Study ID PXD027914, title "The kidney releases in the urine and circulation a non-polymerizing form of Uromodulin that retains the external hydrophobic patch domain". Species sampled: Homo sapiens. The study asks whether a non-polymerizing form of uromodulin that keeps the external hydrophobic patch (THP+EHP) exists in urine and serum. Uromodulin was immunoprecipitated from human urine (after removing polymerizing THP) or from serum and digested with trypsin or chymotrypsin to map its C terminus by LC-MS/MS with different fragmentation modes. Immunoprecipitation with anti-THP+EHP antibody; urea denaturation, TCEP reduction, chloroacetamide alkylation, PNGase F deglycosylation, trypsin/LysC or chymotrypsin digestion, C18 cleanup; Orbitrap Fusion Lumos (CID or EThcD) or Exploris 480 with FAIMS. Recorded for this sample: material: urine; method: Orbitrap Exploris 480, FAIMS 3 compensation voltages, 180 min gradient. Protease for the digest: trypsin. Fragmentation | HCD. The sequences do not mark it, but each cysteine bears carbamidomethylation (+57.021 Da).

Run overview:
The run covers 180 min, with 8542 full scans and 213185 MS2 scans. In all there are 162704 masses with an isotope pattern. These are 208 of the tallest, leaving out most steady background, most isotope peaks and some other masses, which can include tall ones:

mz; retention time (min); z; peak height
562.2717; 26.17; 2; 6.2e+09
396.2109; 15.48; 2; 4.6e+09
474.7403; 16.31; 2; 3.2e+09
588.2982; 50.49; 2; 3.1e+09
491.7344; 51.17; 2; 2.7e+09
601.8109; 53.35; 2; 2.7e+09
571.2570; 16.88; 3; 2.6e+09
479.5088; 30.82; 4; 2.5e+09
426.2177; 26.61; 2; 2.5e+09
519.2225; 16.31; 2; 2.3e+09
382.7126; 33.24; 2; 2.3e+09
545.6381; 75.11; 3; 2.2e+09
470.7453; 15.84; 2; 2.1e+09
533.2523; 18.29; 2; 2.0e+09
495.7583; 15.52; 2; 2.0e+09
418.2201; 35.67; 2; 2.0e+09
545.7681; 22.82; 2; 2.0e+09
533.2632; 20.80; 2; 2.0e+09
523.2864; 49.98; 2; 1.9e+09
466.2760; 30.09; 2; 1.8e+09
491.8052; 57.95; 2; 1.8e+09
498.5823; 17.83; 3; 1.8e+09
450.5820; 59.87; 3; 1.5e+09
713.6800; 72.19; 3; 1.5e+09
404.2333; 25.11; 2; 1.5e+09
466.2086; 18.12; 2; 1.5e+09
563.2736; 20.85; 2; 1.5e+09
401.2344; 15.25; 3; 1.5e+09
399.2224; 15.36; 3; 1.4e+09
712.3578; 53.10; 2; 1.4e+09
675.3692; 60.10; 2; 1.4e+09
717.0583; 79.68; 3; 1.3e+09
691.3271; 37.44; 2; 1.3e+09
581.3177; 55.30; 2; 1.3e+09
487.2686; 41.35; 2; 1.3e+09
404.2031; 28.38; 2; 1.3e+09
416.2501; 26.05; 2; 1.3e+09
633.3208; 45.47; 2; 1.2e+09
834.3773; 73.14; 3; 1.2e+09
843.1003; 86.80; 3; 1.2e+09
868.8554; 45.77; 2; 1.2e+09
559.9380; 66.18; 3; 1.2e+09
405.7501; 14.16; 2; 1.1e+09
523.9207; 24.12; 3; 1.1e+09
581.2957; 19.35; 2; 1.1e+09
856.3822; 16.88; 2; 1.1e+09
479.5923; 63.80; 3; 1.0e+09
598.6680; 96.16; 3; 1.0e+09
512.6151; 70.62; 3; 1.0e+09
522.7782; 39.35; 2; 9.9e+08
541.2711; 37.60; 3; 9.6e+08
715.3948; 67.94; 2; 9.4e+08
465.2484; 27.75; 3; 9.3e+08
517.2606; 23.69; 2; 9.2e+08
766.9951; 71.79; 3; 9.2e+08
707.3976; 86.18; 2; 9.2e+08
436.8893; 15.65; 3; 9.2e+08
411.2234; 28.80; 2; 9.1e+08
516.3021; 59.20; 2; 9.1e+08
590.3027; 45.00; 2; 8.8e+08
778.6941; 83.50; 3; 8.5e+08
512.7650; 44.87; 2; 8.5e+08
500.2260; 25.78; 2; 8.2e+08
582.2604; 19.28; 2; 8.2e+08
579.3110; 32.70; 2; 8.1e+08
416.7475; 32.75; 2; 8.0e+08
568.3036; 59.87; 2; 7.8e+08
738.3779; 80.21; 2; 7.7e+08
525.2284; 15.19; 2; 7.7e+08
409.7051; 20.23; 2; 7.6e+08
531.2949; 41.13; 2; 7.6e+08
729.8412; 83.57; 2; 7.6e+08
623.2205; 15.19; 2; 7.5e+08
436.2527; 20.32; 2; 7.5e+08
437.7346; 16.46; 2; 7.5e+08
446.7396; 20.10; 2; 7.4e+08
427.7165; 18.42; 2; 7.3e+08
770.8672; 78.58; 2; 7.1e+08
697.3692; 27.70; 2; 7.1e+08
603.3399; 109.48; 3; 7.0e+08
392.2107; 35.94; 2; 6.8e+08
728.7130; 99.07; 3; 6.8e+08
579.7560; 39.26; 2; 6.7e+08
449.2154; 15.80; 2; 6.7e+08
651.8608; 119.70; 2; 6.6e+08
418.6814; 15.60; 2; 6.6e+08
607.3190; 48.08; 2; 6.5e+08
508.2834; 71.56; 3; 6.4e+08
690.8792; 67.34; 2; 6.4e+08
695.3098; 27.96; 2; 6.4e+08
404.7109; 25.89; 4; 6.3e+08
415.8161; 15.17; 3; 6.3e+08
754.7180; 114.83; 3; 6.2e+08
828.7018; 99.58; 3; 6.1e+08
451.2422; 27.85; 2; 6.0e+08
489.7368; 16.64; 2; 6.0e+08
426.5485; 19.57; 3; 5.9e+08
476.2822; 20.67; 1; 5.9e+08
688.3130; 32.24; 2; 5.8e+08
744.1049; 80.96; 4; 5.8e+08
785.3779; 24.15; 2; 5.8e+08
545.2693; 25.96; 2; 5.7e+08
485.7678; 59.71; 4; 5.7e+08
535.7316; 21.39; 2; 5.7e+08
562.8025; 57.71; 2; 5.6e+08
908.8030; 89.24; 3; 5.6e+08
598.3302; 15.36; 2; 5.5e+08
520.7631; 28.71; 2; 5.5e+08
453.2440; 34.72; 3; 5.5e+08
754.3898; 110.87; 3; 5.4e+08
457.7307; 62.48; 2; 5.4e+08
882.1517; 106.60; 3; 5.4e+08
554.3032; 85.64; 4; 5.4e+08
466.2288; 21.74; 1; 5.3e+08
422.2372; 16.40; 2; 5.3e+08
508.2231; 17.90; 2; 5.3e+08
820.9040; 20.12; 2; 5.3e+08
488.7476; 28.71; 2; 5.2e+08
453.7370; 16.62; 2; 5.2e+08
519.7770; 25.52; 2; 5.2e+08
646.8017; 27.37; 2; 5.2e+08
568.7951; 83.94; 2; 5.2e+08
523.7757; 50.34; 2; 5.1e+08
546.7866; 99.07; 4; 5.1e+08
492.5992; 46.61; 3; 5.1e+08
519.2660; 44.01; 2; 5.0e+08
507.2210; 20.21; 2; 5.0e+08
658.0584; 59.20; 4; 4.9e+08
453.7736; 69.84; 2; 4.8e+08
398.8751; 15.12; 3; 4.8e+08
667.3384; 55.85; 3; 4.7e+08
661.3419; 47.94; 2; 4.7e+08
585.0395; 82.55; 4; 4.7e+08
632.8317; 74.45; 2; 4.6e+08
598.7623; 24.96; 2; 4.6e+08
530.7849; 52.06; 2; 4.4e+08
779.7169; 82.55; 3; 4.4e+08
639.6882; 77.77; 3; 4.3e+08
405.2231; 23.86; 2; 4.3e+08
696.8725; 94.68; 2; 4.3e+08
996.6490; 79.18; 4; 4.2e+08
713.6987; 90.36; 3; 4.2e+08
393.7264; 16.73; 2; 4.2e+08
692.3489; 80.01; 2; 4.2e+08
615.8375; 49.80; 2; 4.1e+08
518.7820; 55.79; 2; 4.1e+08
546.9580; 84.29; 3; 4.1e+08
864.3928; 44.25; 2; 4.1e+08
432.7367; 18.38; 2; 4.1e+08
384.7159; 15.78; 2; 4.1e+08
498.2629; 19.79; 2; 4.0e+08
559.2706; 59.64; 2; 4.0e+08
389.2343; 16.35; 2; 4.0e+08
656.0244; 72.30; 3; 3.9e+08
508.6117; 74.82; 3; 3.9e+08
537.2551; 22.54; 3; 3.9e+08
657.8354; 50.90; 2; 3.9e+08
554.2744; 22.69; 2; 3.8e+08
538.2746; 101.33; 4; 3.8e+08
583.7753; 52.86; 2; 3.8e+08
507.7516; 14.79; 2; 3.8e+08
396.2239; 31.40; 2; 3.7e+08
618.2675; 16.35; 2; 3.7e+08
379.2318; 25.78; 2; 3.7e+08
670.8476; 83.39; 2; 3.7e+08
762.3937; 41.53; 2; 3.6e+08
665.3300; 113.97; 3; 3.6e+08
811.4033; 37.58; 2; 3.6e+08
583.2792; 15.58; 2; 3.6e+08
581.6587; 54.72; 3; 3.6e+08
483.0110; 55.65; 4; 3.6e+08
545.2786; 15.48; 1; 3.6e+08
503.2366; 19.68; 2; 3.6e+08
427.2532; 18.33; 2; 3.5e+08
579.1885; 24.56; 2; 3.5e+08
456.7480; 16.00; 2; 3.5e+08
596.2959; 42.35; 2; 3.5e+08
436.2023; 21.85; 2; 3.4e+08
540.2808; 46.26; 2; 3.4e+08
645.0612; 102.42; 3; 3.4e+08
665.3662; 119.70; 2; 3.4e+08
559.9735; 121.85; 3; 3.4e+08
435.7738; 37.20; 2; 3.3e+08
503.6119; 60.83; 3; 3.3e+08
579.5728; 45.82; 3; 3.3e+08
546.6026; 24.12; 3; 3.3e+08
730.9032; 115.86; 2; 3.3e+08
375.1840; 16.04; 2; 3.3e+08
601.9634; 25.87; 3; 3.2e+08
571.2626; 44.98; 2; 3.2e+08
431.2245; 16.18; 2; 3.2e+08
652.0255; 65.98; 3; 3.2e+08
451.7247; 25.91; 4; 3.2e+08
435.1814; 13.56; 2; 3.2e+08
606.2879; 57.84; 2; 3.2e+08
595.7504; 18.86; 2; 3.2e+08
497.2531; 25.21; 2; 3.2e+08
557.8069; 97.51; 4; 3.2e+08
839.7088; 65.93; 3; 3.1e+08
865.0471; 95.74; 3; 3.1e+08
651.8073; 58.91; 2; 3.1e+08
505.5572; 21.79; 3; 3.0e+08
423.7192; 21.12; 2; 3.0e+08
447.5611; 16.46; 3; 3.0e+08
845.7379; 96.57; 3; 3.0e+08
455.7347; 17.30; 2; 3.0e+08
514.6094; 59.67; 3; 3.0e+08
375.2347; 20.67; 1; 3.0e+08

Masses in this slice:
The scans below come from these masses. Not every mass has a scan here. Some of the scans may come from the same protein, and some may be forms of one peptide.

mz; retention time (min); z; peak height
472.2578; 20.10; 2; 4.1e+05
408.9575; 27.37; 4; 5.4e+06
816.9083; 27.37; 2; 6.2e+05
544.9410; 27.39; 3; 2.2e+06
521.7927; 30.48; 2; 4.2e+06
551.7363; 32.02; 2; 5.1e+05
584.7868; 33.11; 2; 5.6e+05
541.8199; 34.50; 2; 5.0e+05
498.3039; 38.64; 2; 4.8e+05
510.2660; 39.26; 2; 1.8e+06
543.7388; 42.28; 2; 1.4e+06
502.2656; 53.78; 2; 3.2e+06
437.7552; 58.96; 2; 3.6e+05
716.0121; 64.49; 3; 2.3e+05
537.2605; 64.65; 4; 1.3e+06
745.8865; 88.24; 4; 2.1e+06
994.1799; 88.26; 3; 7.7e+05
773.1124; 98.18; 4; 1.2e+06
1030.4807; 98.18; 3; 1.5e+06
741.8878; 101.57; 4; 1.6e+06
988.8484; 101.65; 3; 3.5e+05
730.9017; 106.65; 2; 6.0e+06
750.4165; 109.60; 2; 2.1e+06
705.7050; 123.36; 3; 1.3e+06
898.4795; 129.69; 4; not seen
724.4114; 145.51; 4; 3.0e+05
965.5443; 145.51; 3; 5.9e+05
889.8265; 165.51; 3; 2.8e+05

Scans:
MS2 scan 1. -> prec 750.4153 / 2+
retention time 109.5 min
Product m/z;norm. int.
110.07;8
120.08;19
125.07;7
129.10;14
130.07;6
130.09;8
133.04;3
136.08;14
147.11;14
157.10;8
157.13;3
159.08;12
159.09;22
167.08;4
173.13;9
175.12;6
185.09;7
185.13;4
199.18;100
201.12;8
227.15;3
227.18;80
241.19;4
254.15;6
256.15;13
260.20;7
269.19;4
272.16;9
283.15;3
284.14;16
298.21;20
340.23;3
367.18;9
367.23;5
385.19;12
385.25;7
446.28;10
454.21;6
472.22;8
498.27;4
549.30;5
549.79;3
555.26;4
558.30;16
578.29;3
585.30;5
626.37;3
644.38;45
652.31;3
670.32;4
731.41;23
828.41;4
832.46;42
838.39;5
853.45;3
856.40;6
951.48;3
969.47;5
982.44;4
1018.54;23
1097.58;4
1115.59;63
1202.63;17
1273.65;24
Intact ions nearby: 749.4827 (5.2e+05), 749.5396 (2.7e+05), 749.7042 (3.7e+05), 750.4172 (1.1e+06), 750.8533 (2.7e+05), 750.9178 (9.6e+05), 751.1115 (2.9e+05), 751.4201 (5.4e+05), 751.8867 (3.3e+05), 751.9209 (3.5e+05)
Annotation: 129.10 (y1-H2O); 130.09 (y1-NH3); 147.11 (y1); 157.10 (int(SP-CO)); 157.13 (int(LA-CO)); 159.08 (int(AS)); 159.09 (imm(W)); 167.08 (int(SP-H2O)); 185.09 (int(SP)); 185.13 (int(LA)); 199.18 (a2); 227.18 (b2); 254.15 (int(LAS-H2O)); 256.15 (int(PW-CO)); 260.20 (y2); 272.16 (int(LAS)); 284.14 (int(PW)); 298.21 (b3); 367.18 (int(PWT-H2O)); 367.23 (b4-H2O); 385.19 (int(PWT)); 385.25 (b4); 446.28 (y3); 472.22 (int(SPWT)); 549.30 (y9-H2O 2+); 549.79 (y9-NH3 2+); 558.30 (y9 2+); 626.37 (y5-H2O); 644.38 (y5); 670.32 (int(PWTSPT)); 731.41 (y6); 832.46 (y7); 1018.54 (y8); 1097.58 (y9-H2O); 1115.59 (y9); 1202.63 (y10); 1273.65 (y11)
Best hit: LLASPWTSPTWLK
Probability correct: 0.99
Protein: Lysosomal acid glucosylceramidase (GBA1, P04062)

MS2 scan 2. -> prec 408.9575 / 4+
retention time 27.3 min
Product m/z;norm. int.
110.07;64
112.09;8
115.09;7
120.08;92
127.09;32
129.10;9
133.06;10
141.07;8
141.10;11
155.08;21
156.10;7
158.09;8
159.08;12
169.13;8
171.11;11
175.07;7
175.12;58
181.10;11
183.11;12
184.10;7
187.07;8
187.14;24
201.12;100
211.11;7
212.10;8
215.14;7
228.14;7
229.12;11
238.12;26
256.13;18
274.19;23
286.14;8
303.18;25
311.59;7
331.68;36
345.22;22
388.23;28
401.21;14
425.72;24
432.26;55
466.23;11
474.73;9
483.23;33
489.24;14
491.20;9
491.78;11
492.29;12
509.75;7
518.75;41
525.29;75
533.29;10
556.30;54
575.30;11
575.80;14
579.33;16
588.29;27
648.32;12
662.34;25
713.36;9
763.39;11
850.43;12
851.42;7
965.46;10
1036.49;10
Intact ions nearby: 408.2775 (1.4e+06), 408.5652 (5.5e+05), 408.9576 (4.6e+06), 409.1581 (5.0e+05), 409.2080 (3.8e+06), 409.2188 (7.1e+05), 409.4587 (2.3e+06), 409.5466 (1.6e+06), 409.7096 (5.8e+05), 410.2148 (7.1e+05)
Annotation: 110.07 (imm(H)); 112.09 (imm(R-NH3)); 127.09 (int(GP-CO)); 155.08 (int(GP)); 158.09 (y1-NH3); 159.08 (int(AN[Deamidated]-CO)); 171.11 (int(LG)); 175.12 (y1); 187.07 (int(AN[Deamidated])); 187.14 (int(TL-CO)); 201.12 (a2); 211.11 (b2-H2O); 215.14 (int(TL)); 229.12 (b2); 238.12 (int(GPT-H2O)); 256.13 (int(GPT)); 274.19 (y2); 286.14 (b3); 331.68 (y5 2+); 388.23 (y3); 425.72 (y7 2+); 466.23 (b5-H2O); 483.23 (y8 2+); 509.75 (y9-H2O 2+); 518.75 (y9 2+); 525.29 (y4); 575.30 (y10 2+); 575.80 (y10 2+ isotope); 662.34 (y5); 763.39 (y6); 850.43 (y7); 965.46 (y8); 1036.49 (y9)
Best hit: DLGPTLAN[Deamidated]STHHNVR
Probability correct: 0.99
Protein: Lysosomal acid glucosylceramidase (GBA1, P04062)

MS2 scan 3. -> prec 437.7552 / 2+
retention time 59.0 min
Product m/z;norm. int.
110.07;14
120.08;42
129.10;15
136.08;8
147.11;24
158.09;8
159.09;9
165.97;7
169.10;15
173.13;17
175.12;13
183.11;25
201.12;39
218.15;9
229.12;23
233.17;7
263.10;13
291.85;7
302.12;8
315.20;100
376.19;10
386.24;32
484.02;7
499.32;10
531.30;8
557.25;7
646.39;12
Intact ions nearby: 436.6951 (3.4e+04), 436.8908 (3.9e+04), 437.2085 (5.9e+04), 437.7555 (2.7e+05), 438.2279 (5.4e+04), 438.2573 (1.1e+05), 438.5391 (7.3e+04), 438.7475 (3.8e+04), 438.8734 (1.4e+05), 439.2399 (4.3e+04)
Annotation: 120.08 (imm(F)); 129.10 (y1-H2O); 147.11 (y1); 169.10 (int(AP)); 201.12 (a2); 218.15 (y2); 229.12 (b2); 263.10 (int(DF)); 315.20 (y3); 376.19 (b3); 386.24 (y4); 499.32 (y5); 646.39 (y6)
Best hit: LDFLAPAK
Probability correct: 0.99
Protein: Lysosomal acid glucosylceramidase (GBA1, P04062)

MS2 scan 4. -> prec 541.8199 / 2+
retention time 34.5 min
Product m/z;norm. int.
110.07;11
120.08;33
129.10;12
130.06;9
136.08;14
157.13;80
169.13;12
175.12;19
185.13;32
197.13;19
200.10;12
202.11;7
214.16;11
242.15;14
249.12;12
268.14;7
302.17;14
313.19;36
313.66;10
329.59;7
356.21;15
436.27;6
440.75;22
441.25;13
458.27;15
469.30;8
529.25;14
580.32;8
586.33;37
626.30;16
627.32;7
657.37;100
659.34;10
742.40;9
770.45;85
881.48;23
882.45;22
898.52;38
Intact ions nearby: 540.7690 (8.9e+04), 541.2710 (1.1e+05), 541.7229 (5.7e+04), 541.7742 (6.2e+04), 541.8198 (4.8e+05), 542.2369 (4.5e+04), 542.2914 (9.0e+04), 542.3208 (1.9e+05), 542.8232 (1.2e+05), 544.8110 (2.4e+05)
Annotation: 157.13 (a2); 169.13 (int(PV-CO)); 185.13 (b2); 197.13 (int(PV)); 200.10 (int(AQ)); 214.16 (int(LQ-CO)); 242.15 (int(LQ)); 302.17 (y3); 313.19 (b3); 356.21 (int(AQR)); 440.75 (y8-H2O 2+); 441.25 (y4-NH3); 458.27 (y4); 586.33 (y5); 657.37 (y6); 770.45 (y7); 881.48 (y8-NH3); 898.52 (y8)
Best hit: ALQLAQRPVS
Probability correct: 0.99
Protein: Lysosomal acid glucosylceramidase (GBA1, P04062)

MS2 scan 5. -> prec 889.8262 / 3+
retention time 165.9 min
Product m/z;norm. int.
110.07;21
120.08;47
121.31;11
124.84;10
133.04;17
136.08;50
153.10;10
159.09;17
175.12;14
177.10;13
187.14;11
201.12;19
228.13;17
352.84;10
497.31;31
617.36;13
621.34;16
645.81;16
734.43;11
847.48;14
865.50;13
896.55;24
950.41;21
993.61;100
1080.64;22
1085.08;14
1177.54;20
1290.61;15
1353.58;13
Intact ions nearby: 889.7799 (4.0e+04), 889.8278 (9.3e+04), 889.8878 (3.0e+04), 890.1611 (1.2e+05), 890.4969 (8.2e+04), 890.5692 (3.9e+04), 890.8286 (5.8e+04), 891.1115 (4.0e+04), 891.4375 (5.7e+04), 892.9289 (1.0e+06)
Annotation: 120.08 (imm(F)); 177.10 (a2); 187.14 (y3 2+); 201.12 (int(LS)); 228.13 (int(LN)); 497.31 (y9 2+); 896.55 (y8); 950.41 (b11); 993.61 (y9); 1080.64 (y10); 1177.54 (b13); 1290.61 (b14)
Best hit: GFGGAMTDAAALNILALSPPAQNLLLK
Probability correct: 0.90
Protein: Lysosomal acid glucosylceramidase (GBA1, P04062)

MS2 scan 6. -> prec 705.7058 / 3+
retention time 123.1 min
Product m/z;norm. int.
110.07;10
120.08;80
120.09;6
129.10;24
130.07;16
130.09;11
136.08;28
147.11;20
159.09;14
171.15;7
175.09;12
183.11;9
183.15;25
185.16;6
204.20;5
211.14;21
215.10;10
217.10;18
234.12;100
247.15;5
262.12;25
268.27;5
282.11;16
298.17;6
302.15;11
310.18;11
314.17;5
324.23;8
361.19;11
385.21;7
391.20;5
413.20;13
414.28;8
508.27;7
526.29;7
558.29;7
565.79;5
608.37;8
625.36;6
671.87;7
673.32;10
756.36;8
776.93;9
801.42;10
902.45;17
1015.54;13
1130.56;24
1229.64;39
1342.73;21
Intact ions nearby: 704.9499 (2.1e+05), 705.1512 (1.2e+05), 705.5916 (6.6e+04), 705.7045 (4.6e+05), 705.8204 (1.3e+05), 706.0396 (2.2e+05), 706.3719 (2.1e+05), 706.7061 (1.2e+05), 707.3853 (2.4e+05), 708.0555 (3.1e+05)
Annotation: 120.08 (imm(F)); 129.10 (y1-H2O); 130.09 (y1-NH3); 136.08 (imm(Y)); 147.11 (y1); 183.15 (int(PI-CO)); 211.14 (int(PI)); 215.10 (int(VD)); 234.12 (a2); 262.12 (b2); 298.17 (int(SPI)); 310.18 (y2); 324.23 (int(PII)); 361.19 (b3); 413.20 (int(DSPI)); 508.27 (y8 2+); 558.29 (y4); 565.79 (y9 2+); 671.87 (y11 2+); 673.32 (y5); 756.36 (b7-NH3); 776.93 (y13 2+); 801.42 (y6); 902.45 (y7); 1015.54 (y8); 1130.56 (y9); 1229.64 (y10); 1342.73 (y11)
Best hit: NFVDSPIIVDITKDTFYK
Probability correct: 0.99
Protein: Lysosomal acid glucosylceramidase (GBA1, P04062)

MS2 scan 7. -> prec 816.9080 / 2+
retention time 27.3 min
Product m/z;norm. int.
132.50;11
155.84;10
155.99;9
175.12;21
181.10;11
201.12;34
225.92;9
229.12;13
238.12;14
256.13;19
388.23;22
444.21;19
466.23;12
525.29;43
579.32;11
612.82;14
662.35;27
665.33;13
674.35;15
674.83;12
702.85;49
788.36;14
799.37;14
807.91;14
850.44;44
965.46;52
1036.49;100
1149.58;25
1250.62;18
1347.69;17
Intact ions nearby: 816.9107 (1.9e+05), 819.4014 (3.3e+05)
The same neutral mass as scan 2, in a different charge state and at about the same time. Shared peaks include scan 2's b2, y1, y3, y4, y5, y7, y8 and y9.
Annotation: 175.12 (y1); 201.12 (a2); 229.12 (b2); 238.12 (int(GPT-H2O)); 256.13 (int(GPT)); 388.23 (y3); 466.23 (b5-H2O); 525.29 (y4); 579.32 (b6-H2O); 662.35 (y5); 665.33 (y12-H2O 2+); 674.35 (y12 2+); 702.85 (y13 2+); 807.91 (parent-H2O 2+); 850.44 (y7); 965.46 (y8); 1036.49 (y9); 1149.58 (y10); 1250.62 (y11); 1347.69 (y12)
Best hit: DLGPTLAN[Deamidated]STHHNVR
Probability correct: 0.99
Protein: Lysosomal acid glucosylceramidase (GBA1, P04062)

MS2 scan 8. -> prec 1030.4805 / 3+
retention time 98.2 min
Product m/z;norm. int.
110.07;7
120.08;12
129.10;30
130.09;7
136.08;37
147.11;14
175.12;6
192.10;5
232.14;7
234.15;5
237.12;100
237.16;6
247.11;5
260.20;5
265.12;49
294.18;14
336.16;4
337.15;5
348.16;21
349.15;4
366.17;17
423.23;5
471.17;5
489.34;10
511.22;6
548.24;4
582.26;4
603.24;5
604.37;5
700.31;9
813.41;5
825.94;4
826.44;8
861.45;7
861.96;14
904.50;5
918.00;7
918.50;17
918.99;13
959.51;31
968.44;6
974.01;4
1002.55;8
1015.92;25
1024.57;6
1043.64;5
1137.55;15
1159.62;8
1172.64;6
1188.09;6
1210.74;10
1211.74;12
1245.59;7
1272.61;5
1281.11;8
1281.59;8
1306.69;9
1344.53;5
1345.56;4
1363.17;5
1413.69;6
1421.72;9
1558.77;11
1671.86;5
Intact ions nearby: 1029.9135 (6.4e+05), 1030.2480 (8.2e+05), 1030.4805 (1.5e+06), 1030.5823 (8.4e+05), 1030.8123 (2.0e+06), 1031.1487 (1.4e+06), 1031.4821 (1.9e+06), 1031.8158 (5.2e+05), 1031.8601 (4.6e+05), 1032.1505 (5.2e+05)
Annotation: 110.07 (imm(H)); 120.08 (imm(F)); 129.10 (y1-H2O); 130.09 (y1-NH3); 136.08 (imm(Y)); 147.11 (y1); 237.12 (a2); 247.11 (b2-H2O); 260.20 (y2); 265.12 (b2); 336.16 (int(TYA)); 348.16 (b3-H2O); 366.17 (b3); 471.17 (int(PEED)); 489.34 (y4); 511.22 (b4-H2O); 582.26 (b5-H2O); 603.24 (int(PDDFQ)); 604.37 (y5); 700.31 (int(PEEDTK)); 959.51 (y8); 974.01 (y16 2+); 1137.55 (y19 2+); 1159.62 (y10); 1188.09 (y20 2+); 1245.59 (y21 2+); 1272.61 (y22-NH3 2+); 1281.11 (y22 2+); 1306.69 (y11); 1421.72 (y12); 1558.77 (y13); 1671.86 (y14)
Best hit: TYTYADTPDDFQLHN[Deamidated]FSLPEEDTKLK
Probability correct: 0.99
Protein: Lysosomal acid glucosylceramidase (GBA1, P04062)

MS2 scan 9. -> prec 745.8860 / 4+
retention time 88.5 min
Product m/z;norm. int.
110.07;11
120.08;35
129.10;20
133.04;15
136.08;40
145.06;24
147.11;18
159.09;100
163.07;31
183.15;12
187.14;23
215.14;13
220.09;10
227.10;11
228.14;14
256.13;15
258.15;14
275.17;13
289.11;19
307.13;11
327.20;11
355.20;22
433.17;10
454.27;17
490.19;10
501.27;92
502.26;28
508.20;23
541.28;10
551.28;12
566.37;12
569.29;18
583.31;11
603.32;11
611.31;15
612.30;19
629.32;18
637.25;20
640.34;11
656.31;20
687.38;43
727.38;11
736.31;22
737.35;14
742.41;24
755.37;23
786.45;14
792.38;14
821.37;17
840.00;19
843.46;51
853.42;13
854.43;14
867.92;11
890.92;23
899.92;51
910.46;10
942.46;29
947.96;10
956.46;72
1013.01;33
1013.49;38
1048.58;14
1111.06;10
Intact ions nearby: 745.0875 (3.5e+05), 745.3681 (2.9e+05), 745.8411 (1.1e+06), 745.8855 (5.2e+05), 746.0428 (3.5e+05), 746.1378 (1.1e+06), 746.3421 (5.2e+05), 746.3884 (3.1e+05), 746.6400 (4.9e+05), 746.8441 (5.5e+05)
Annotation: 110.07 (imm(H)); 129.10 (y1-H2O); 147.11 (y1); 258.15 (y2-NH3); 275.17 (y2); 501.27 (y4); 611.31 (y5-H2O); 612.30 (y5-NH3); 629.32 (y5); 742.41 (y6); 792.38 (b14 2+); 821.37 (b7); 843.46 (y7); 890.92 (b17-H2O 2+); 899.92 (b17 2+); 956.46 (b18 2+); 1013.01 (b19 2+); 1013.49 (b9-H2O); 1111.06 (b21-H2O 2+)
Best hit: RMELSM[Oxidation]GPIQAN[Deamidated]HTGTGLLLTLQPEQK
Probability correct: 0.65
Alternative assignments: RMELSM[Oxidation]GPIQ[Deamidated]ANHTGTGLLLTLQPEQK 0.15; RM[Oxidation]ELSMGPIQ[Deamidated]ANHTGTGLLLTLQPEQK 0.05
These differ only in where the modification sits.
Protein: Lysosomal acid glucosylceramidase (GBA1, P04062)

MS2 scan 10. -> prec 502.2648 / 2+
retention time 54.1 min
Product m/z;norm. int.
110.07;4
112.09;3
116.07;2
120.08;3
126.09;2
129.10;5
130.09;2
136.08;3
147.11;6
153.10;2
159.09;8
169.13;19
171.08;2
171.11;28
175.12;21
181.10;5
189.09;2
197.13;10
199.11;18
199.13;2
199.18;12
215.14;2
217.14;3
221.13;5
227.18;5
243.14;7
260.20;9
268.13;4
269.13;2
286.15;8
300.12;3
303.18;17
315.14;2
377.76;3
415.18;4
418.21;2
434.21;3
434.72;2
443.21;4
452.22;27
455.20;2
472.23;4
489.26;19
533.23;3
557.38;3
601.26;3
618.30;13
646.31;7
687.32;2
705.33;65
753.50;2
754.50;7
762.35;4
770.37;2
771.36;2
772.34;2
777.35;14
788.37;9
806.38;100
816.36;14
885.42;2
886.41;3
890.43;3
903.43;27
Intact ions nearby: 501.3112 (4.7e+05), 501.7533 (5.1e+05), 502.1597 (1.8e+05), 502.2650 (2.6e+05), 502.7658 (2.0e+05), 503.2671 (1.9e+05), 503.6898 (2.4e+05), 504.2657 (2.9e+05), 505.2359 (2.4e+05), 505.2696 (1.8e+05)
Annotation: 112.09 (imm(R-NH3)); 175.12 (y1); 199.18 (a2); 227.18 (b2); 286.15 (y2-NH3); 303.18 (y2); 315.14 (y5-NH3 2+); 418.21 (y3); 533.23 (y4); 646.31 (y5); 777.35 (y6); 890.43 (y7)
Best hit: LLMLDDQR
Probability correct: 0.99
Protein: Lysosomal acid glucosylceramidase (GBA1, P04062)

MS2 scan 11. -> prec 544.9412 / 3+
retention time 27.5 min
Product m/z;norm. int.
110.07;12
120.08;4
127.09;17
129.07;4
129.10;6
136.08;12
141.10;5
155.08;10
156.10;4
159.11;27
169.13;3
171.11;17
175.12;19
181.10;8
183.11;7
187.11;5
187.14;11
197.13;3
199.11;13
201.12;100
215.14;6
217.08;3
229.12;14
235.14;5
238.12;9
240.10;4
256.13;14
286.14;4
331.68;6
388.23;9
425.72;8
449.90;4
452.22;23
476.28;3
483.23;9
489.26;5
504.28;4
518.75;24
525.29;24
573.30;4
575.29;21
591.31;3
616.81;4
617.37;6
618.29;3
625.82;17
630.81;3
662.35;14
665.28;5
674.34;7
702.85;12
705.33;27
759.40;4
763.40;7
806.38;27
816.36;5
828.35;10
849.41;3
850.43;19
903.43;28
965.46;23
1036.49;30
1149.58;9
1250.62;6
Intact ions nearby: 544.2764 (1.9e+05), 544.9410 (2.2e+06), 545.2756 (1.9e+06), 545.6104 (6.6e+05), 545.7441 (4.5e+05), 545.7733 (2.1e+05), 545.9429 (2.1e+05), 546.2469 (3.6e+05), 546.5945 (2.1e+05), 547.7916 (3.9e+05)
The same neutral mass as scan 7, in a different charge state and at about the same time. The peaks in common include that scan's y5, y7, y8, y9, y10, y11, y12 2+ and y13 2+.
Annotation: 110.07 (imm(H)); 127.09 (int(GP-CO)); 155.08 (int(GP)); 171.11 (int(LG)); 175.12 (y1); 181.10 (int(PT-H2O)); 187.14 (int(TL-CO)); 197.13 (int(TL-H2O)); 199.11 (int(PT)); 201.12 (a2); 215.14 (int(TL)); 229.12 (b2); 238.12 (int(GPT-H2O)); 256.13 (int(GPT)); 286.14 (b3); 331.68 (y5 2+); 388.23 (y3); 425.72 (y7 2+); 449.90 (y12 3+); 483.23 (y8 2+); 518.75 (y9 2+); 525.29 (y4); 575.29 (y10 2+); 616.81 (y11-H2O 2+); 625.82 (y11 2+); 662.35 (y5); 674.34 (y12 2+); 702.85 (y13 2+); 759.40 (y14 2+); 763.40 (y6); 850.43 (y7); 965.46 (y8); 1036.49 (y9); 1149.58 (y10); 1250.62 (y11)
Best hit: DLGPTLAN[Deamidated]STHHNVR
Probability correct: 0.99
Protein: Lysosomal acid glucosylceramidase (GBA1, P04062)

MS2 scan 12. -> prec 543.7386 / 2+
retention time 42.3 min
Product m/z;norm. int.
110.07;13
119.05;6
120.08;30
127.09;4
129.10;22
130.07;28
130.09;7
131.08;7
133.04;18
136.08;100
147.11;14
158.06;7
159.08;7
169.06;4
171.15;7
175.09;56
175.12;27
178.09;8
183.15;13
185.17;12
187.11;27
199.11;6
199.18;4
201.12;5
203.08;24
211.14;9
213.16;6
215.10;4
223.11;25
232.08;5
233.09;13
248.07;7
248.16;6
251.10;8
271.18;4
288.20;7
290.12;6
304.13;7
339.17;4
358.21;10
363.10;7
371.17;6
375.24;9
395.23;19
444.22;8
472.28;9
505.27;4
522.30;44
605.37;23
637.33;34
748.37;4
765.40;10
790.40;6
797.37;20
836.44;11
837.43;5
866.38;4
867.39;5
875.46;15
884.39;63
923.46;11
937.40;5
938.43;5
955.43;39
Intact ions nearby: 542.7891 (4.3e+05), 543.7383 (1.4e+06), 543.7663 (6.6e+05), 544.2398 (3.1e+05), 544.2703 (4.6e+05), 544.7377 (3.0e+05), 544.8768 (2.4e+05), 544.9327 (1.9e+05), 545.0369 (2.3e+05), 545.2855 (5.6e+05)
Annotation: 120.08 (imm(F)); 131.08 (int(AS-CO)); 133.04 (imm(C(cam))); 159.08 (int(AS)); 175.09 (a2); 175.12 (y1); 201.12 (int(SI)); 203.08 (b2); 248.07 (int(SC)); 271.18 (y2-NH3); 288.20 (y2); 290.12 (b3); 358.21 (y3-NH3); 363.10 (int(SCD)); 375.24 (y3); 505.27 (y4-NH3); 522.30 (y4); 637.33 (y5); 797.37 (y6); 866.38 (y7-H2O); 884.39 (y7); 937.40 (y8-H2O); 955.43 (y8)
Best hit: MASCDFSIR
Probability correct: 0.99
Protein: Lysosomal acid glucosylceramidase (GBA1, P04062)

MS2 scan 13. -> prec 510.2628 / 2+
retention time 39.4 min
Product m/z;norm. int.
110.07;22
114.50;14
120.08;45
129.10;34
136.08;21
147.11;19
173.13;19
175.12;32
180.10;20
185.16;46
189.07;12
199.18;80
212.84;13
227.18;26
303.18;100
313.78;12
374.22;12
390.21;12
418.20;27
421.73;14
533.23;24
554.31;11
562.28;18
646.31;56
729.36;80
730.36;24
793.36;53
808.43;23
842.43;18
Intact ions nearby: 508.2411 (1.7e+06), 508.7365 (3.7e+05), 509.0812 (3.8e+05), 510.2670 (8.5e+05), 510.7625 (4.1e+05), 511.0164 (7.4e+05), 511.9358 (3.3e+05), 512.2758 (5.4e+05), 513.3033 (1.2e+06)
Relative to scan 10, this peptide measures about 16.00 Da heavier. The peaks in common include that scan's b2, y1, y2, y3, y4 and y5. Shifted by that mass: that scan's y6 to 793.36.
Annotation: 175.12 (y1); 199.18 (a2); 227.18 (b2); 303.18 (y2); 374.22 (b3); 418.20 (y3); 533.23 (y4); 646.31 (y5); 793.36 (y6)
Best hit: LLM[Oxidation]LDDQR
Probability correct: 0.99
Protein: Lysosomal acid glucosylceramidase (GBA1, P04062)

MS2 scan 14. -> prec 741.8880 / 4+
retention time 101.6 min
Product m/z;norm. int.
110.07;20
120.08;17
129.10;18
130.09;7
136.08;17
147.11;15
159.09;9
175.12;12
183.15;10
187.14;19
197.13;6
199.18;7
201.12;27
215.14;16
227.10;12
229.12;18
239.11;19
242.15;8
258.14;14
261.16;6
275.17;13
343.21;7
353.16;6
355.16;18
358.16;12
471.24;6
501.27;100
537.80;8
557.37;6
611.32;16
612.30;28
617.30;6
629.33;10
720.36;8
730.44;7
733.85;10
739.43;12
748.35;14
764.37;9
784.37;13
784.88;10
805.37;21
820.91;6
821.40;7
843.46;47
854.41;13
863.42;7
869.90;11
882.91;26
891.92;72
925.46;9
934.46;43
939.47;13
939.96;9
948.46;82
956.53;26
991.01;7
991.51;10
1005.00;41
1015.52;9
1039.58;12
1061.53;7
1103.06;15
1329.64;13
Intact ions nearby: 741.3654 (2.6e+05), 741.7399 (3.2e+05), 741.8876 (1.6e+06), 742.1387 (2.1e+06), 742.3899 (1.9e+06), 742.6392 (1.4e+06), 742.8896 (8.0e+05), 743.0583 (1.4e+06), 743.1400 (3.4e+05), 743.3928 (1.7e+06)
Annotation: 110.07 (imm(H)); 129.10 (y1-H2O); 130.09 (y1-NH3); 147.11 (y1); 187.14 (int(LT-CO)); 197.13 (int(LT-H2O)); 201.12 (int(LS)); 215.14 (int(LT)); 239.11 (int(HT)); 242.15 (int(IQ)); 258.14 (y2-NH3); 275.17 (y2); 355.16 (int(QPE)); 501.27 (y4); 611.32 (y5-H2O); 612.30 (y5-NH3); 617.30 (b5); 629.33 (y5); 720.36 (a6); 733.85 (b13 2+); 748.35 (b6); 784.37 (b14 2+); 805.37 (b7); 843.46 (y7); 854.41 (b16-H2O 2+); 863.42 (b16 2+); 882.91 (b17-H2O 2+); 891.92 (b17 2+); 939.47 (b18-H2O 2+); 939.96 (b18-NH3 2+); 948.46 (b18 2+); 956.53 (y8); 1005.00 (b19 2+); 1015.52 (b9); 1061.53 (b20 2+); 1103.06 (b21-H2O 2+); 1329.64 (b12)
Best hit: RMELSMGPIQAN[Deamidated]HTGTGLLLTLQPEQK
Probability correct: 0.80
Alternative assignments: RMELSMGPIQ[Deamidated]ANHTGTGLLLTLQPEQK 0.15
These differ only in where the modification sits.
Protein: Lysosomal acid glucosylceramidase (GBA1, P04062)

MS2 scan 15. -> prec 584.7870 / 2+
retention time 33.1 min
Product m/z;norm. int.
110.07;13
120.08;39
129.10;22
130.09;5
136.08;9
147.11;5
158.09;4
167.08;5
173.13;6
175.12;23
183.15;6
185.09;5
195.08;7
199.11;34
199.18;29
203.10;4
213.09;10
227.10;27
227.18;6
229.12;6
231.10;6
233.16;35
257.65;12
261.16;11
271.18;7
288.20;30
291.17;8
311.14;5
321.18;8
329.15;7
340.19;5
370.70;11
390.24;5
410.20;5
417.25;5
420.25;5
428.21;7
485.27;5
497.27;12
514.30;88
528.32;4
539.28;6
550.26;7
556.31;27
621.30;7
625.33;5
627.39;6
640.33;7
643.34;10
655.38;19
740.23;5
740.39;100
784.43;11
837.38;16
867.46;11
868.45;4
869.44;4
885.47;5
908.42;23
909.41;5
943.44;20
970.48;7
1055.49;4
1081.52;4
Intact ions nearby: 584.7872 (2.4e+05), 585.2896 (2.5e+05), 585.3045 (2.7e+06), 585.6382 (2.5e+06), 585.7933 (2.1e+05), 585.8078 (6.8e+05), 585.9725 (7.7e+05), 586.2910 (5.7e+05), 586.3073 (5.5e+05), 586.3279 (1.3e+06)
Annotation: 120.08 (imm(F)); 129.10 (y1-H2O); 130.09 (y1-NH3); 147.11 (y1); 233.16 (a2); 261.16 (b2); 291.17 (y3); 390.24 (y4); 550.26 (y5); 621.30 (y6); 837.38 (y8); 908.42 (y9); 1055.49 (y10)
Best hit: LFASEACVGSK
Probability correct: 0.98
Protein: Lysosomal acid glucosylceramidase (GBA1, P04062)

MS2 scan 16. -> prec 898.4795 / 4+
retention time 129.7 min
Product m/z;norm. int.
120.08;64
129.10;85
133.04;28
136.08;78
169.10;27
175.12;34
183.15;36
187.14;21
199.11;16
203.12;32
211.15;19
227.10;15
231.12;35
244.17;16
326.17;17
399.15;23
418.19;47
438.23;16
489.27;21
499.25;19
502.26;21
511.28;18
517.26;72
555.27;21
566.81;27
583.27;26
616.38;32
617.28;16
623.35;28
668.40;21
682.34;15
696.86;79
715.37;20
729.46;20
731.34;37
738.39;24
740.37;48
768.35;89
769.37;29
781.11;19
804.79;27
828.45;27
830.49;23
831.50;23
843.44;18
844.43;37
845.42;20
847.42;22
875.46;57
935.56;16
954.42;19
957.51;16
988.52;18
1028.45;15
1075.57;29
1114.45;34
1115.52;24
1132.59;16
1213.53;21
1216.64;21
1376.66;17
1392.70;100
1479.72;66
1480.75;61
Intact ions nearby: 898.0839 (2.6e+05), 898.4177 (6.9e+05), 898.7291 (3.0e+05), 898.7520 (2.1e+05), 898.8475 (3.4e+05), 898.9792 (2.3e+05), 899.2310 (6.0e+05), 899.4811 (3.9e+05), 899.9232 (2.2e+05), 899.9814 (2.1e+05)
Annotation: 120.08 (imm(F)); 136.08 (imm(Y)); 175.12 (y1); 418.19 (b4); 438.23 (y6 2+); 489.27 (a5); 499.25 (b5-H2O); 517.26 (b5); 668.40 (int(PLTIKD)); 696.86 (y11 2+); 738.39 (y5); 740.37 (y12 2+); 828.45 (b8); 875.46 (y6); 988.52 (y7); 1075.57 (y8); 1392.70 (y11); 1479.72 (y12)
Best hit: SSKDVPLTIKDPAVGFLETISPGYSIHTYLWR
Probability correct: 0.90
Protein: Lysosomal acid glucosylceramidase (GBA1, P04062)

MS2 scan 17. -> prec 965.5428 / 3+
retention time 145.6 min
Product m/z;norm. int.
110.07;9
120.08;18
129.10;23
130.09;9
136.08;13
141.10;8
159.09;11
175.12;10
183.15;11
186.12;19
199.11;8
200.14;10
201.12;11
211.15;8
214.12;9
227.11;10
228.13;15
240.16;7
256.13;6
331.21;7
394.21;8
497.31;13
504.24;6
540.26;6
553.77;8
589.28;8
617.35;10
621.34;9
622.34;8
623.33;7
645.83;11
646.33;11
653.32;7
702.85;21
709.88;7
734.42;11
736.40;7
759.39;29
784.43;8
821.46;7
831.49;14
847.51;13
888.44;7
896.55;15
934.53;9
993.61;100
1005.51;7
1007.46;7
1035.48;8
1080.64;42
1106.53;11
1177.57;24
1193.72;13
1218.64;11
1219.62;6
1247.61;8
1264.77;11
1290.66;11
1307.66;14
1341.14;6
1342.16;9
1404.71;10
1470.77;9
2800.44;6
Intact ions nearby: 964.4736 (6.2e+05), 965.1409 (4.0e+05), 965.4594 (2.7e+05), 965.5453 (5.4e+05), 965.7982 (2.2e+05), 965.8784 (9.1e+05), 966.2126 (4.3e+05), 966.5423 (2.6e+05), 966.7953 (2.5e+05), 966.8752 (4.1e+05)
Relative to scan 5, this peptide measures about 227.15 Da heavier. The peaks in common include that scan's y8, y9, y9 2+ and y10. Shifted by that mass: that scan's b11 to 1177.57 (b13 here), b13 to 1404.71 (b15 here).
Annotation: 120.08 (imm(F)); 129.10 (y1-H2O); 130.09 (y1-NH3); 186.12 (int(KG)); 200.14 (int(LN-CO)); 201.12 (int(LS)); 211.15 (b2-NH3); 214.12 (int(AAA)); 228.13 (int(LN)); 394.21 (int(PPAQ)); 497.31 (y9 2+); 553.77 (b12 2+); 589.28 (b13 2+); 645.83 (b14 2+); 646.33 (b14 2+ isotope); 702.85 (b15 2+); 759.39 (b16 2+); 896.55 (y8); 993.61 (y9); 1035.48 (b11); 1080.64 (y10); 1106.53 (b12); 1177.57 (b13); 1193.72 (y11); 1264.77 (y12); 1290.66 (b14); 1404.71 (b15)
Best hit: VKGFGGAMTDAAALNILALSPPAQNLLLK
Probability correct: 0.90
Protein: Lysosomal acid glucosylceramidase (GBA1, P04062)

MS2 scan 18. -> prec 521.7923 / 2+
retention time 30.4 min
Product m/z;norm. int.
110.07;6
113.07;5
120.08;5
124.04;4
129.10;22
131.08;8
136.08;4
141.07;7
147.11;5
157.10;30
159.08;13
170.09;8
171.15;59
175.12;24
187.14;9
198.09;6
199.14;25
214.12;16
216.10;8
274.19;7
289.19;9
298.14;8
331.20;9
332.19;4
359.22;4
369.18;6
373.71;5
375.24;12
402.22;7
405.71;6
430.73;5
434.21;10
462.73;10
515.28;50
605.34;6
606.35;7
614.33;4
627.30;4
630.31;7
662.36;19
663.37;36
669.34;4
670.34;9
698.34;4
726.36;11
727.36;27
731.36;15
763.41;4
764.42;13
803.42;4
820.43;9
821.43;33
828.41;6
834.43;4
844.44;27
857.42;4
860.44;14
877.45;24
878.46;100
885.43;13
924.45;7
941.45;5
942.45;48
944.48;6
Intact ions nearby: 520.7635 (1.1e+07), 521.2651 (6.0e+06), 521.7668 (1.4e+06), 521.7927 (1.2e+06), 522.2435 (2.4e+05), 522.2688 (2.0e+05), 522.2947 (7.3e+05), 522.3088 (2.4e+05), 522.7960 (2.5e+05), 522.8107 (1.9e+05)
Annotation: 129.10 (y1-H2O); 147.11 (y1); 171.15 (a2); 199.14 (b2); 289.19 (y3); 298.14 (int(PEA)); 369.18 (int(PEAA)); 515.28 (y5); 630.31 (y6); 731.36 (y7); 844.44 (y8); 878.46 (b9-H2O)
Best hit: VVLTDPEAAK
Probability correct: 0.99
Protein: Lysosomal acid glucosylceramidase (GBA1, P04062)
Likely interfering peptide: VGGTGM[Oxidation]FTVR (2+), giving 157.10 (b2); 175.12 (y1); 214.12 (b3); 274.19 (y2); 375.24 (y3); 669.34 (y5); 726.36 (y6); 941.45 (y9)

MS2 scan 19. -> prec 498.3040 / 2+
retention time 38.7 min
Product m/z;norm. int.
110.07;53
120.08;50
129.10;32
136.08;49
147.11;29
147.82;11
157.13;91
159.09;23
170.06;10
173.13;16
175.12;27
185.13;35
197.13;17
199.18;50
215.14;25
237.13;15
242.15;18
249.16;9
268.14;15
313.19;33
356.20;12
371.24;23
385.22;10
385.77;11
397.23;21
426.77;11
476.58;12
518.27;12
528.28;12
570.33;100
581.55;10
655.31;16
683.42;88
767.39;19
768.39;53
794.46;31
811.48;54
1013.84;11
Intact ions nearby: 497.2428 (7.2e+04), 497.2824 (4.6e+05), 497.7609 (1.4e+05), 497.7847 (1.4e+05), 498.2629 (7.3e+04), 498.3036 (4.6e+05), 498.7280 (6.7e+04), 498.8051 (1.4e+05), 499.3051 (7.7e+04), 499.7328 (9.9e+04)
Compared with scan 4, the neutral mass is about 87.03 Da lighter. Shared peaks include that scan's b2 and b3. Shifted by that mass: scan 4's y3 to 215.14 (y2 here), y4 to 371.24 (y3 here), y6 to 570.33 (y5 here), y7 to 683.42 (y6 here), y8 to 811.48 (y7 here).
Annotation: 157.13 (a2); 185.13 (b2); 197.13 (y2-H2O); 215.14 (y2); 242.15 (int(LQ)); 313.19 (b3); 356.20 (int(AQR)); 371.24 (y3); 570.33 (y5); 683.42 (y6); 811.48 (y7)
Best hit: ALQLAQRPV
Probability correct: 0.99
Protein: Lysosomal acid glucosylceramidase (GBA1, P04062)

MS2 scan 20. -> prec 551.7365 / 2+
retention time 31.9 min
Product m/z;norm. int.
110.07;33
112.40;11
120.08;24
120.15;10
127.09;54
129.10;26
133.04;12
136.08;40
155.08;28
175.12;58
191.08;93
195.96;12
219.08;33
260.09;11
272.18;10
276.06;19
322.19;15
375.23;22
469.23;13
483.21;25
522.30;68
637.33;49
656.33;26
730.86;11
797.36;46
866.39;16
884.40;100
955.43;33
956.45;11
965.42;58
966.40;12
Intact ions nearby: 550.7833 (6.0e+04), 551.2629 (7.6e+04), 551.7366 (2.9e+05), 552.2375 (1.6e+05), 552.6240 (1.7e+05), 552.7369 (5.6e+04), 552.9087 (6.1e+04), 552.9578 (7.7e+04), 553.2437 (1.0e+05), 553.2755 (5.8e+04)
Relative to scan 12, the neutral mass is about 16.00 Da heavier. The peaks in common include scan 12's y1, y3, y4, y5, y6, y7 and y8. Moved by the same mass: scan 12's b2 to 219.08.
Annotation: 120.08 (imm(F)); 133.04 (imm(C(cam))); 155.08 (b2-CH4SO); 175.12 (y1); 191.08 (a2); 219.08 (b2); 276.06 (int(CD)); 375.23 (y3); 522.30 (y4); 637.33 (y5); 797.36 (y6); 866.39 (y7-H2O); 884.40 (y7); 955.43 (y8)
Best hit: M[Oxidation]ASCDFSIR
Probability correct: 0.99
Protein: Lysosomal acid glucosylceramidase (GBA1, P04062)

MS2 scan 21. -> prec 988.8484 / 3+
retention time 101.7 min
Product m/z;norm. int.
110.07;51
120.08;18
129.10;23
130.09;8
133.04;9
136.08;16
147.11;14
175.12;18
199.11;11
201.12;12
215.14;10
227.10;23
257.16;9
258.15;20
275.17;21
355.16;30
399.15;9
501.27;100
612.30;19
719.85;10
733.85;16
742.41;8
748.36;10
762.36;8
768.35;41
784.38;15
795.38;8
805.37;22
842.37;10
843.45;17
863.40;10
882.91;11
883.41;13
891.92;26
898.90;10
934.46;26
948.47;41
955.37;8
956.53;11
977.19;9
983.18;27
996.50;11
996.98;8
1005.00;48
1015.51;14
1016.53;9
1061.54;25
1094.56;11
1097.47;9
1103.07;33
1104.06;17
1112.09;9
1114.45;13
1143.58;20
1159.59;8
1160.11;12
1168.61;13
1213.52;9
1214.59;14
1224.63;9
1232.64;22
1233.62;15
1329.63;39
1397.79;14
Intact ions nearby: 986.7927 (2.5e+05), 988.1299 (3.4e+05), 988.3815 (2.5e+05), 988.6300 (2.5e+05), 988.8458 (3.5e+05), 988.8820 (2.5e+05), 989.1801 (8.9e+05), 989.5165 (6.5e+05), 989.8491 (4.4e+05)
Annotation: 110.07 (imm(H)); 129.10 (y1-H2O); 130.09 (y1-NH3); 147.11 (y1); 199.11 (int(PE-CO)); 201.12 (int(LS)); 215.14 (int(LT)); 227.10 (int(PE)); 257.16 (y2-H2O); 258.15 (y2-NH3); 275.17 (y2); 355.16 (int(QPE)); 501.27 (y4); 612.30 (y5-NH3); 733.85 (b13 2+); 742.41 (y6); 748.36 (b6); 784.38 (b14 2+); 805.37 (b7); 843.45 (y7); 863.40 (b16 2+); 882.91 (b17-H2O 2+); 883.41 (b17-NH3 2+); 891.92 (b17 2+); 948.47 (b18 2+); 956.53 (y8); 983.18 (parent-NH3 3+); 996.50 (b19-NH3 2+); 1005.00 (b19 2+); 1015.51 (b9); 1061.54 (b20 2+); 1103.07 (b21-H2O 2+); 1112.09 (b21 2+); 1143.58 (b10); 1159.59 (b22-H2O 2+); 1160.11 (b22-NH3 2+); 1168.61 (b22 2+); 1214.59 (b11); 1232.64 (b23 2+); 1329.63 (b12); 1397.79 (y13)
Best hit: RMELSMGPIQAN[Deamidated]HTGTGLLLTLQPEQK
Probability correct: 0.98
Protein: Lysosomal acid glucosylceramidase (GBA1, P04062)

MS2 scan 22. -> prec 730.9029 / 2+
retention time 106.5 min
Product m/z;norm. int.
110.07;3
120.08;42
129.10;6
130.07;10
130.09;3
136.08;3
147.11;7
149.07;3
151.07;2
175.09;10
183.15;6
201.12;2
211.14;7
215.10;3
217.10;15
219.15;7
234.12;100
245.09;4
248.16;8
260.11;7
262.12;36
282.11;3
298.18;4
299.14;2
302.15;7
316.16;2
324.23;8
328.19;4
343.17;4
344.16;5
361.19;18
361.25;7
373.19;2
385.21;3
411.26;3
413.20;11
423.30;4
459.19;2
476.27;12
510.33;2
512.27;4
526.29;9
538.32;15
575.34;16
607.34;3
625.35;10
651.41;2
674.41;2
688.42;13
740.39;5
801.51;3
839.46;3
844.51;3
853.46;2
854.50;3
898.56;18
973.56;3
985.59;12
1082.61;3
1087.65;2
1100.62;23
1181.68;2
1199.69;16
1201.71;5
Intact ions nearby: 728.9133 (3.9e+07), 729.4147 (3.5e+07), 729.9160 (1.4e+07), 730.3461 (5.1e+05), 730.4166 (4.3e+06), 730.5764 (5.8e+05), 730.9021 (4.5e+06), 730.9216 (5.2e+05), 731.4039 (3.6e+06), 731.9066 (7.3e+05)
Compared with scan 6, this peptide measures about 654.30 Da lighter. Shared peaks include scan 6's b2, b3 and y1. Shifted by that mass: that scan's y10 to 575.34 (y5 here), y11 to 688.42 (y6 here).
Annotation: 120.08 (imm(F)); 129.10 (y1-H2O); 130.09 (y1-NH3); 147.11 (y1); 183.15 (int(PI-CO)); 211.14 (int(PI)); 215.10 (int(VD)); 234.12 (a2); 245.09 (b2-NH3); 248.16 (y2); 262.12 (b2); 298.18 (int(SPI)); 324.23 (int(PII)); 328.19 (int(IVD)); 343.17 (b3-H2O); 344.16 (b3-NH3); 361.19 (b3); 361.25 (y3); 411.26 (int(SPII)); 413.20 (int(DSPI)); 423.30 (int(PIIV)); 459.19 (b4-NH3); 476.27 (y4); 538.32 (int(PIIVD)); 575.34 (y5); 651.41 (int(PIIVDI)); 688.42 (y6); 801.51 (y7); 898.56 (y8); 985.59 (y9); 1082.61 (y10-H2O); 1100.62 (y10); 1181.68 (y11-H2O); 1199.69 (y11)
Best hit: NFVDSPIIVDITK
Probability correct: 0.99
Protein: Lysosomal acid glucosylceramidase (GBA1, P04062)

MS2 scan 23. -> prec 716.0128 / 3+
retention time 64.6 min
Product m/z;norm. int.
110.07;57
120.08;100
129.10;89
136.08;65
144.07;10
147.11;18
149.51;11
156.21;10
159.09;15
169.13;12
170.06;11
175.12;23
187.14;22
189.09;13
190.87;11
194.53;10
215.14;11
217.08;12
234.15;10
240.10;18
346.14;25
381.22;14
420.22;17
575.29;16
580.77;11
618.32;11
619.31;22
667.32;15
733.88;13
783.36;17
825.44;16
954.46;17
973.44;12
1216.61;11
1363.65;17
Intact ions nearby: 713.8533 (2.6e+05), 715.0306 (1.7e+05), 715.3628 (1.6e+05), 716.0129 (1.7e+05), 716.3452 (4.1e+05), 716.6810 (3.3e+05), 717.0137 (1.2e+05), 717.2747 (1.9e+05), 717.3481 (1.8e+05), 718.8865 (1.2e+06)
Annotation: 110.07 (imm(H)); 120.08 (imm(F)); 129.10 (y1-H2O); 136.08 (imm(Y)); 147.11 (y1); 189.09 (a2); 217.08 (b2); 234.15 (y2); 346.14 (b3-H2O); 381.22 (y3); 420.22 (int(YKQ)); 575.29 (y5); 783.36 (b6); 825.44 (y7); 1363.65 (y11)
Best hit: DTFYKQPMFYHLGHFSK
Probability correct: 0.90
Protein: Lysosomal acid glucosylceramidase (GBA1, P04062)

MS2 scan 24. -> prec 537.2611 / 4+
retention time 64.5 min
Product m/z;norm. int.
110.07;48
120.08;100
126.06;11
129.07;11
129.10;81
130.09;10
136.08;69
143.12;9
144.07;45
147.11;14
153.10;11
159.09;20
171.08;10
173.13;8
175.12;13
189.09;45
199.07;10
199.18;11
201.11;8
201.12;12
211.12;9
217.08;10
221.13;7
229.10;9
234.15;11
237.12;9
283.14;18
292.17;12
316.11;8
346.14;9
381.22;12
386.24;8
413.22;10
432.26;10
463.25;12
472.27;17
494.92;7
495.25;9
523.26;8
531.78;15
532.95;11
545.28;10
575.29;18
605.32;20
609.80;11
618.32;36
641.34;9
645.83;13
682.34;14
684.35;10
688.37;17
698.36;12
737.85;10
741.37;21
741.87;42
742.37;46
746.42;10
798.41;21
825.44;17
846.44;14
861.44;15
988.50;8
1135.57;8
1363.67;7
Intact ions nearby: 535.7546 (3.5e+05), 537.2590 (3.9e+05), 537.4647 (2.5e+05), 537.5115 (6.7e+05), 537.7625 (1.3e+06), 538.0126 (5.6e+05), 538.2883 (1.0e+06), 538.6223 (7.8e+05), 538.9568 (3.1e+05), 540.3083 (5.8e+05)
The same neutral mass as scan 23, at another charge and at about the same time. Recurring here: that scan's b2, y1, y2, y3, y5, y7 and y11.
Annotation: 110.07 (imm(H)); 120.08 (imm(F)); 129.10 (y1-H2O); 130.09 (y1-NH3); 136.08 (imm(Y)); 147.11 (y1); 189.09 (a2); 199.07 (b2-H2O); 217.08 (b2); 234.15 (y2); 346.14 (b3-H2O); 381.22 (y3); 413.22 (y7 2+); 575.29 (y5); 682.34 (y11 2+); 688.37 (y6); 737.85 (y12-NH3 2+); 825.44 (y7); 988.50 (y8); 1135.57 (y9); 1363.67 (y11)
Best hit: DTFYKQPMFYHLGHFSK
Probability correct: 0.99
Protein: Lysosomal acid glucosylceramidase (GBA1, P04062)
Likely interfering peptide: ARPFPDGLAEDIDKGEVSAR (4+), giving 175.12 (y1); 432.26 (y4); 618.32 (y6); 684.35 (b6); 741.37 (b7); 746.42 (y7); 861.44 (y8)

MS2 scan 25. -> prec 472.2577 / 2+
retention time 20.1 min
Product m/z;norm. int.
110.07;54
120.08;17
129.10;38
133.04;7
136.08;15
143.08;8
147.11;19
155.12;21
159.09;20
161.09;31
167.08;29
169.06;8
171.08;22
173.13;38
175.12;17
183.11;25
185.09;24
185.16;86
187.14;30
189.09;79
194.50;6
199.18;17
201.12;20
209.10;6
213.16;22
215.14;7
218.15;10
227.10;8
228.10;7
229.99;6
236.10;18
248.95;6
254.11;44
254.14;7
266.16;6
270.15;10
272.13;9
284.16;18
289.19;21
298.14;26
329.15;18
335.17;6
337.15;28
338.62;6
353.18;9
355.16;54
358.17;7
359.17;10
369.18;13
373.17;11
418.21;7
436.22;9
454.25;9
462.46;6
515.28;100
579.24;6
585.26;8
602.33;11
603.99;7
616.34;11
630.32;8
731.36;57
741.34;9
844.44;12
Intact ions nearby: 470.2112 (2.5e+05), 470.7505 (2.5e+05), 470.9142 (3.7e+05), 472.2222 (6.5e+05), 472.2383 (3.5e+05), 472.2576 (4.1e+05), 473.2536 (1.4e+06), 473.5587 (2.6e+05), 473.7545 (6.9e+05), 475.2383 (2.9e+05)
Against scan 18, this peptide measures about 99.07 Da lighter. The peaks in common include that scan's y1, y3, y5, y6, y7 and y8.
Annotation: 129.10 (y1-H2O); 147.11 (y1); 185.16 (a2); 201.12 (y2-NH3); 213.16 (b2); 218.15 (y2); 254.11 (int(EAA-H2O)); 272.13 (int(EAA)); 289.19 (y3); 298.14 (int(PEA)); 369.18 (int(PEAA)); 515.28 (y5); 630.32 (y6); 731.36 (y7); 844.44 (y8)
Best hit: VLTDPEAAK
Probability correct: 0.99
Protein: Lysosomal acid glucosylceramidase (GBA1, P04062)

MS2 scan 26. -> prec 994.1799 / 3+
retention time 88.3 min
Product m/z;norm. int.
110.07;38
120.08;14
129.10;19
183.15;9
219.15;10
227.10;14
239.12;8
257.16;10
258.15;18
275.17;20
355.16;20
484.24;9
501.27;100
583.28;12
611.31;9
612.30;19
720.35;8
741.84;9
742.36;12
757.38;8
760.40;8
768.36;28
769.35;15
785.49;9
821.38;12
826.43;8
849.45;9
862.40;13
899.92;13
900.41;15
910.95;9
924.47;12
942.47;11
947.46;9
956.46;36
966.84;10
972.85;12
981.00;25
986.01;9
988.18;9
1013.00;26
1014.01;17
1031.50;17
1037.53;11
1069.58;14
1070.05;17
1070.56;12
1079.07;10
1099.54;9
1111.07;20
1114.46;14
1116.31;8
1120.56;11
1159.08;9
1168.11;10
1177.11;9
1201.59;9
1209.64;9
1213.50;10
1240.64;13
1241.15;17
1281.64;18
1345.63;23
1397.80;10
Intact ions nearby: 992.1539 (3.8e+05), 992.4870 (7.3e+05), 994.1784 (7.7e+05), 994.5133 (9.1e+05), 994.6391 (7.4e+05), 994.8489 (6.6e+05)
Against scan 21, the neutral mass is about 15.99 Da heavier. Shared peaks include that scan's y2, y4 and y13. Moved by the same mass, divided by the ion's charge: that scan's b7 to 821.38, b9 to 1031.50, b12 to 1345.63, b13 2+ to 741.84, b17 2+ to 899.92.
Annotation: 110.07 (imm(H)); 129.10 (y1-H2O); 227.10 (int(PE)); 239.12 (int(HT)); 257.16 (y2-H2O); 258.15 (y2-NH3); 275.17 (y2); 355.16 (int(QPE)); 484.24 (y4-NH3); 501.27 (y4); 611.31 (y5-H2O); 612.30 (y5-NH3); 741.84 (b13 2+); 821.38 (b7); 826.43 (y7-NH3); 862.40 (b16-H2O 2+); 899.92 (b17 2+); 900.41 (b8-H2O); 947.46 (b18-H2O 2+); 956.46 (b18 2+); 972.85 (parent-CH4SO 3+); 988.18 (parent-H2O 3+); 1013.00 (b19 2+); 1031.50 (b9); 1111.07 (b21-H2O 2+); 1168.11 (b22-NH3 2+); 1240.64 (b23 2+); 1345.63 (b12); 1397.80 (y13)
Best hit: RMELSM[Oxidation]GPIQAN[Deamidated]HTGTGLLLTLQPEQK
Probability correct: 0.75
Alternative assignments: RMELSM[Oxidation]GPIQ[Deamidated]ANHTGTGLLLTLQPEQK 0.10; RM[Oxidation]ELSMGPIQ[Deamidated]ANHTGTGLLLTLQPEQK 0.05
These differ only in where the modification sits.
Protein: Lysosomal acid glucosylceramidase (GBA1, P04062)

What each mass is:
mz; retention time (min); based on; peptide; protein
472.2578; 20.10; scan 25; VLTDPEAAK; GBA1
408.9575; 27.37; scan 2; DLGPTLAN[Deamidated]STHHNVR; GBA1
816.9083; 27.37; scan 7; DLGPTLAN[Deamidated]STHHNVR; GBA1
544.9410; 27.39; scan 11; DLGPTLAN[Deamidated]STHHNVR; GBA1
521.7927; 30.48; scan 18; VVLTDPEAAK; GBA1
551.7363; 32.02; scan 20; M[Oxidation]ASCDFSIR; GBA1
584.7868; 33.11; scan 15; LFASEACVGSK; GBA1
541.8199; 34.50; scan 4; ALQLAQRPVS; GBA1
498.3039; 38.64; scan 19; ALQLAQRPV; GBA1
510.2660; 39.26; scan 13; LLM[Oxidation]LDDQR; GBA1
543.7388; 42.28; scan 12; MASCDFSIR; GBA1
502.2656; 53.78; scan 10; LLMLDDQR; GBA1
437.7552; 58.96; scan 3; LDFLAPAK; GBA1
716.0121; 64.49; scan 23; DTFYKQPMFYHLGHFSK; GBA1
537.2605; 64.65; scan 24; DTFYKQPMFYHLGHFSK; GBA1
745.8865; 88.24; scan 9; RMELSM[Oxidation]GPIQAN[Deamidated]HTGTGLLLTLQPEQK (site uncertain); GBA1
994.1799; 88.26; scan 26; RMELSM[Oxidation]GPIQAN[Deamidated]HTGTGLLLTLQPEQK (site uncertain); GBA1
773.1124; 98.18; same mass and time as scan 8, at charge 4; TYTYADTPDDFQLHN[Deamidated]FSLPEEDTKLK; GBA1
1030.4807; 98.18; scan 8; TYTYADTPDDFQLHN[Deamidated]FSLPEEDTKLK; GBA1
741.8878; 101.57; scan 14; RMELSMGPIQAN[Deamidated]HTGTGLLLTLQPEQK (site uncertain); GBA1
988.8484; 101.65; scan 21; RMELSMGPIQAN[Deamidated]HTGTGLLLTLQPEQK; GBA1
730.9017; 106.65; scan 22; NFVDSPIIVDITK; GBA1
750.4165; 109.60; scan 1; LLASPWTSPTWLK; GBA1
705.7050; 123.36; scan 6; NFVDSPIIVDITKDTFYK; GBA1
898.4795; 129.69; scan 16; SSKDVPLTIKDPAVGFLETISPGYSIHTYLWR; GBA1
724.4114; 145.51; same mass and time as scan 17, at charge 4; VKGFGGAMTDAAALNILALSPPAQNLLLK; GBA1
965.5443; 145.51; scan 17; VKGFGGAMTDAAALNILALSPPAQNLLLK; GBA1
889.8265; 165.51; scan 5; GFGGAMTDAAALNILALSPPAQNLLLK; GBA1

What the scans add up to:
- Scans 1, 2, 3, 4, 5, 6, 7, 8, 9, 10, 11, 12, 13, 14, 15, 16, 17, 18, 19, 20, 21, 22, 23, 24, 25 and 26: 18 peptides of Lysosomal acid glucosylceramidase (GBA1, P04062). These scans cover residues 87-113, 117-145, 162-196, 203-225, 302-324, 333-342, 353-360, 375-385, 435-464 and 503-534 of its 536 residues.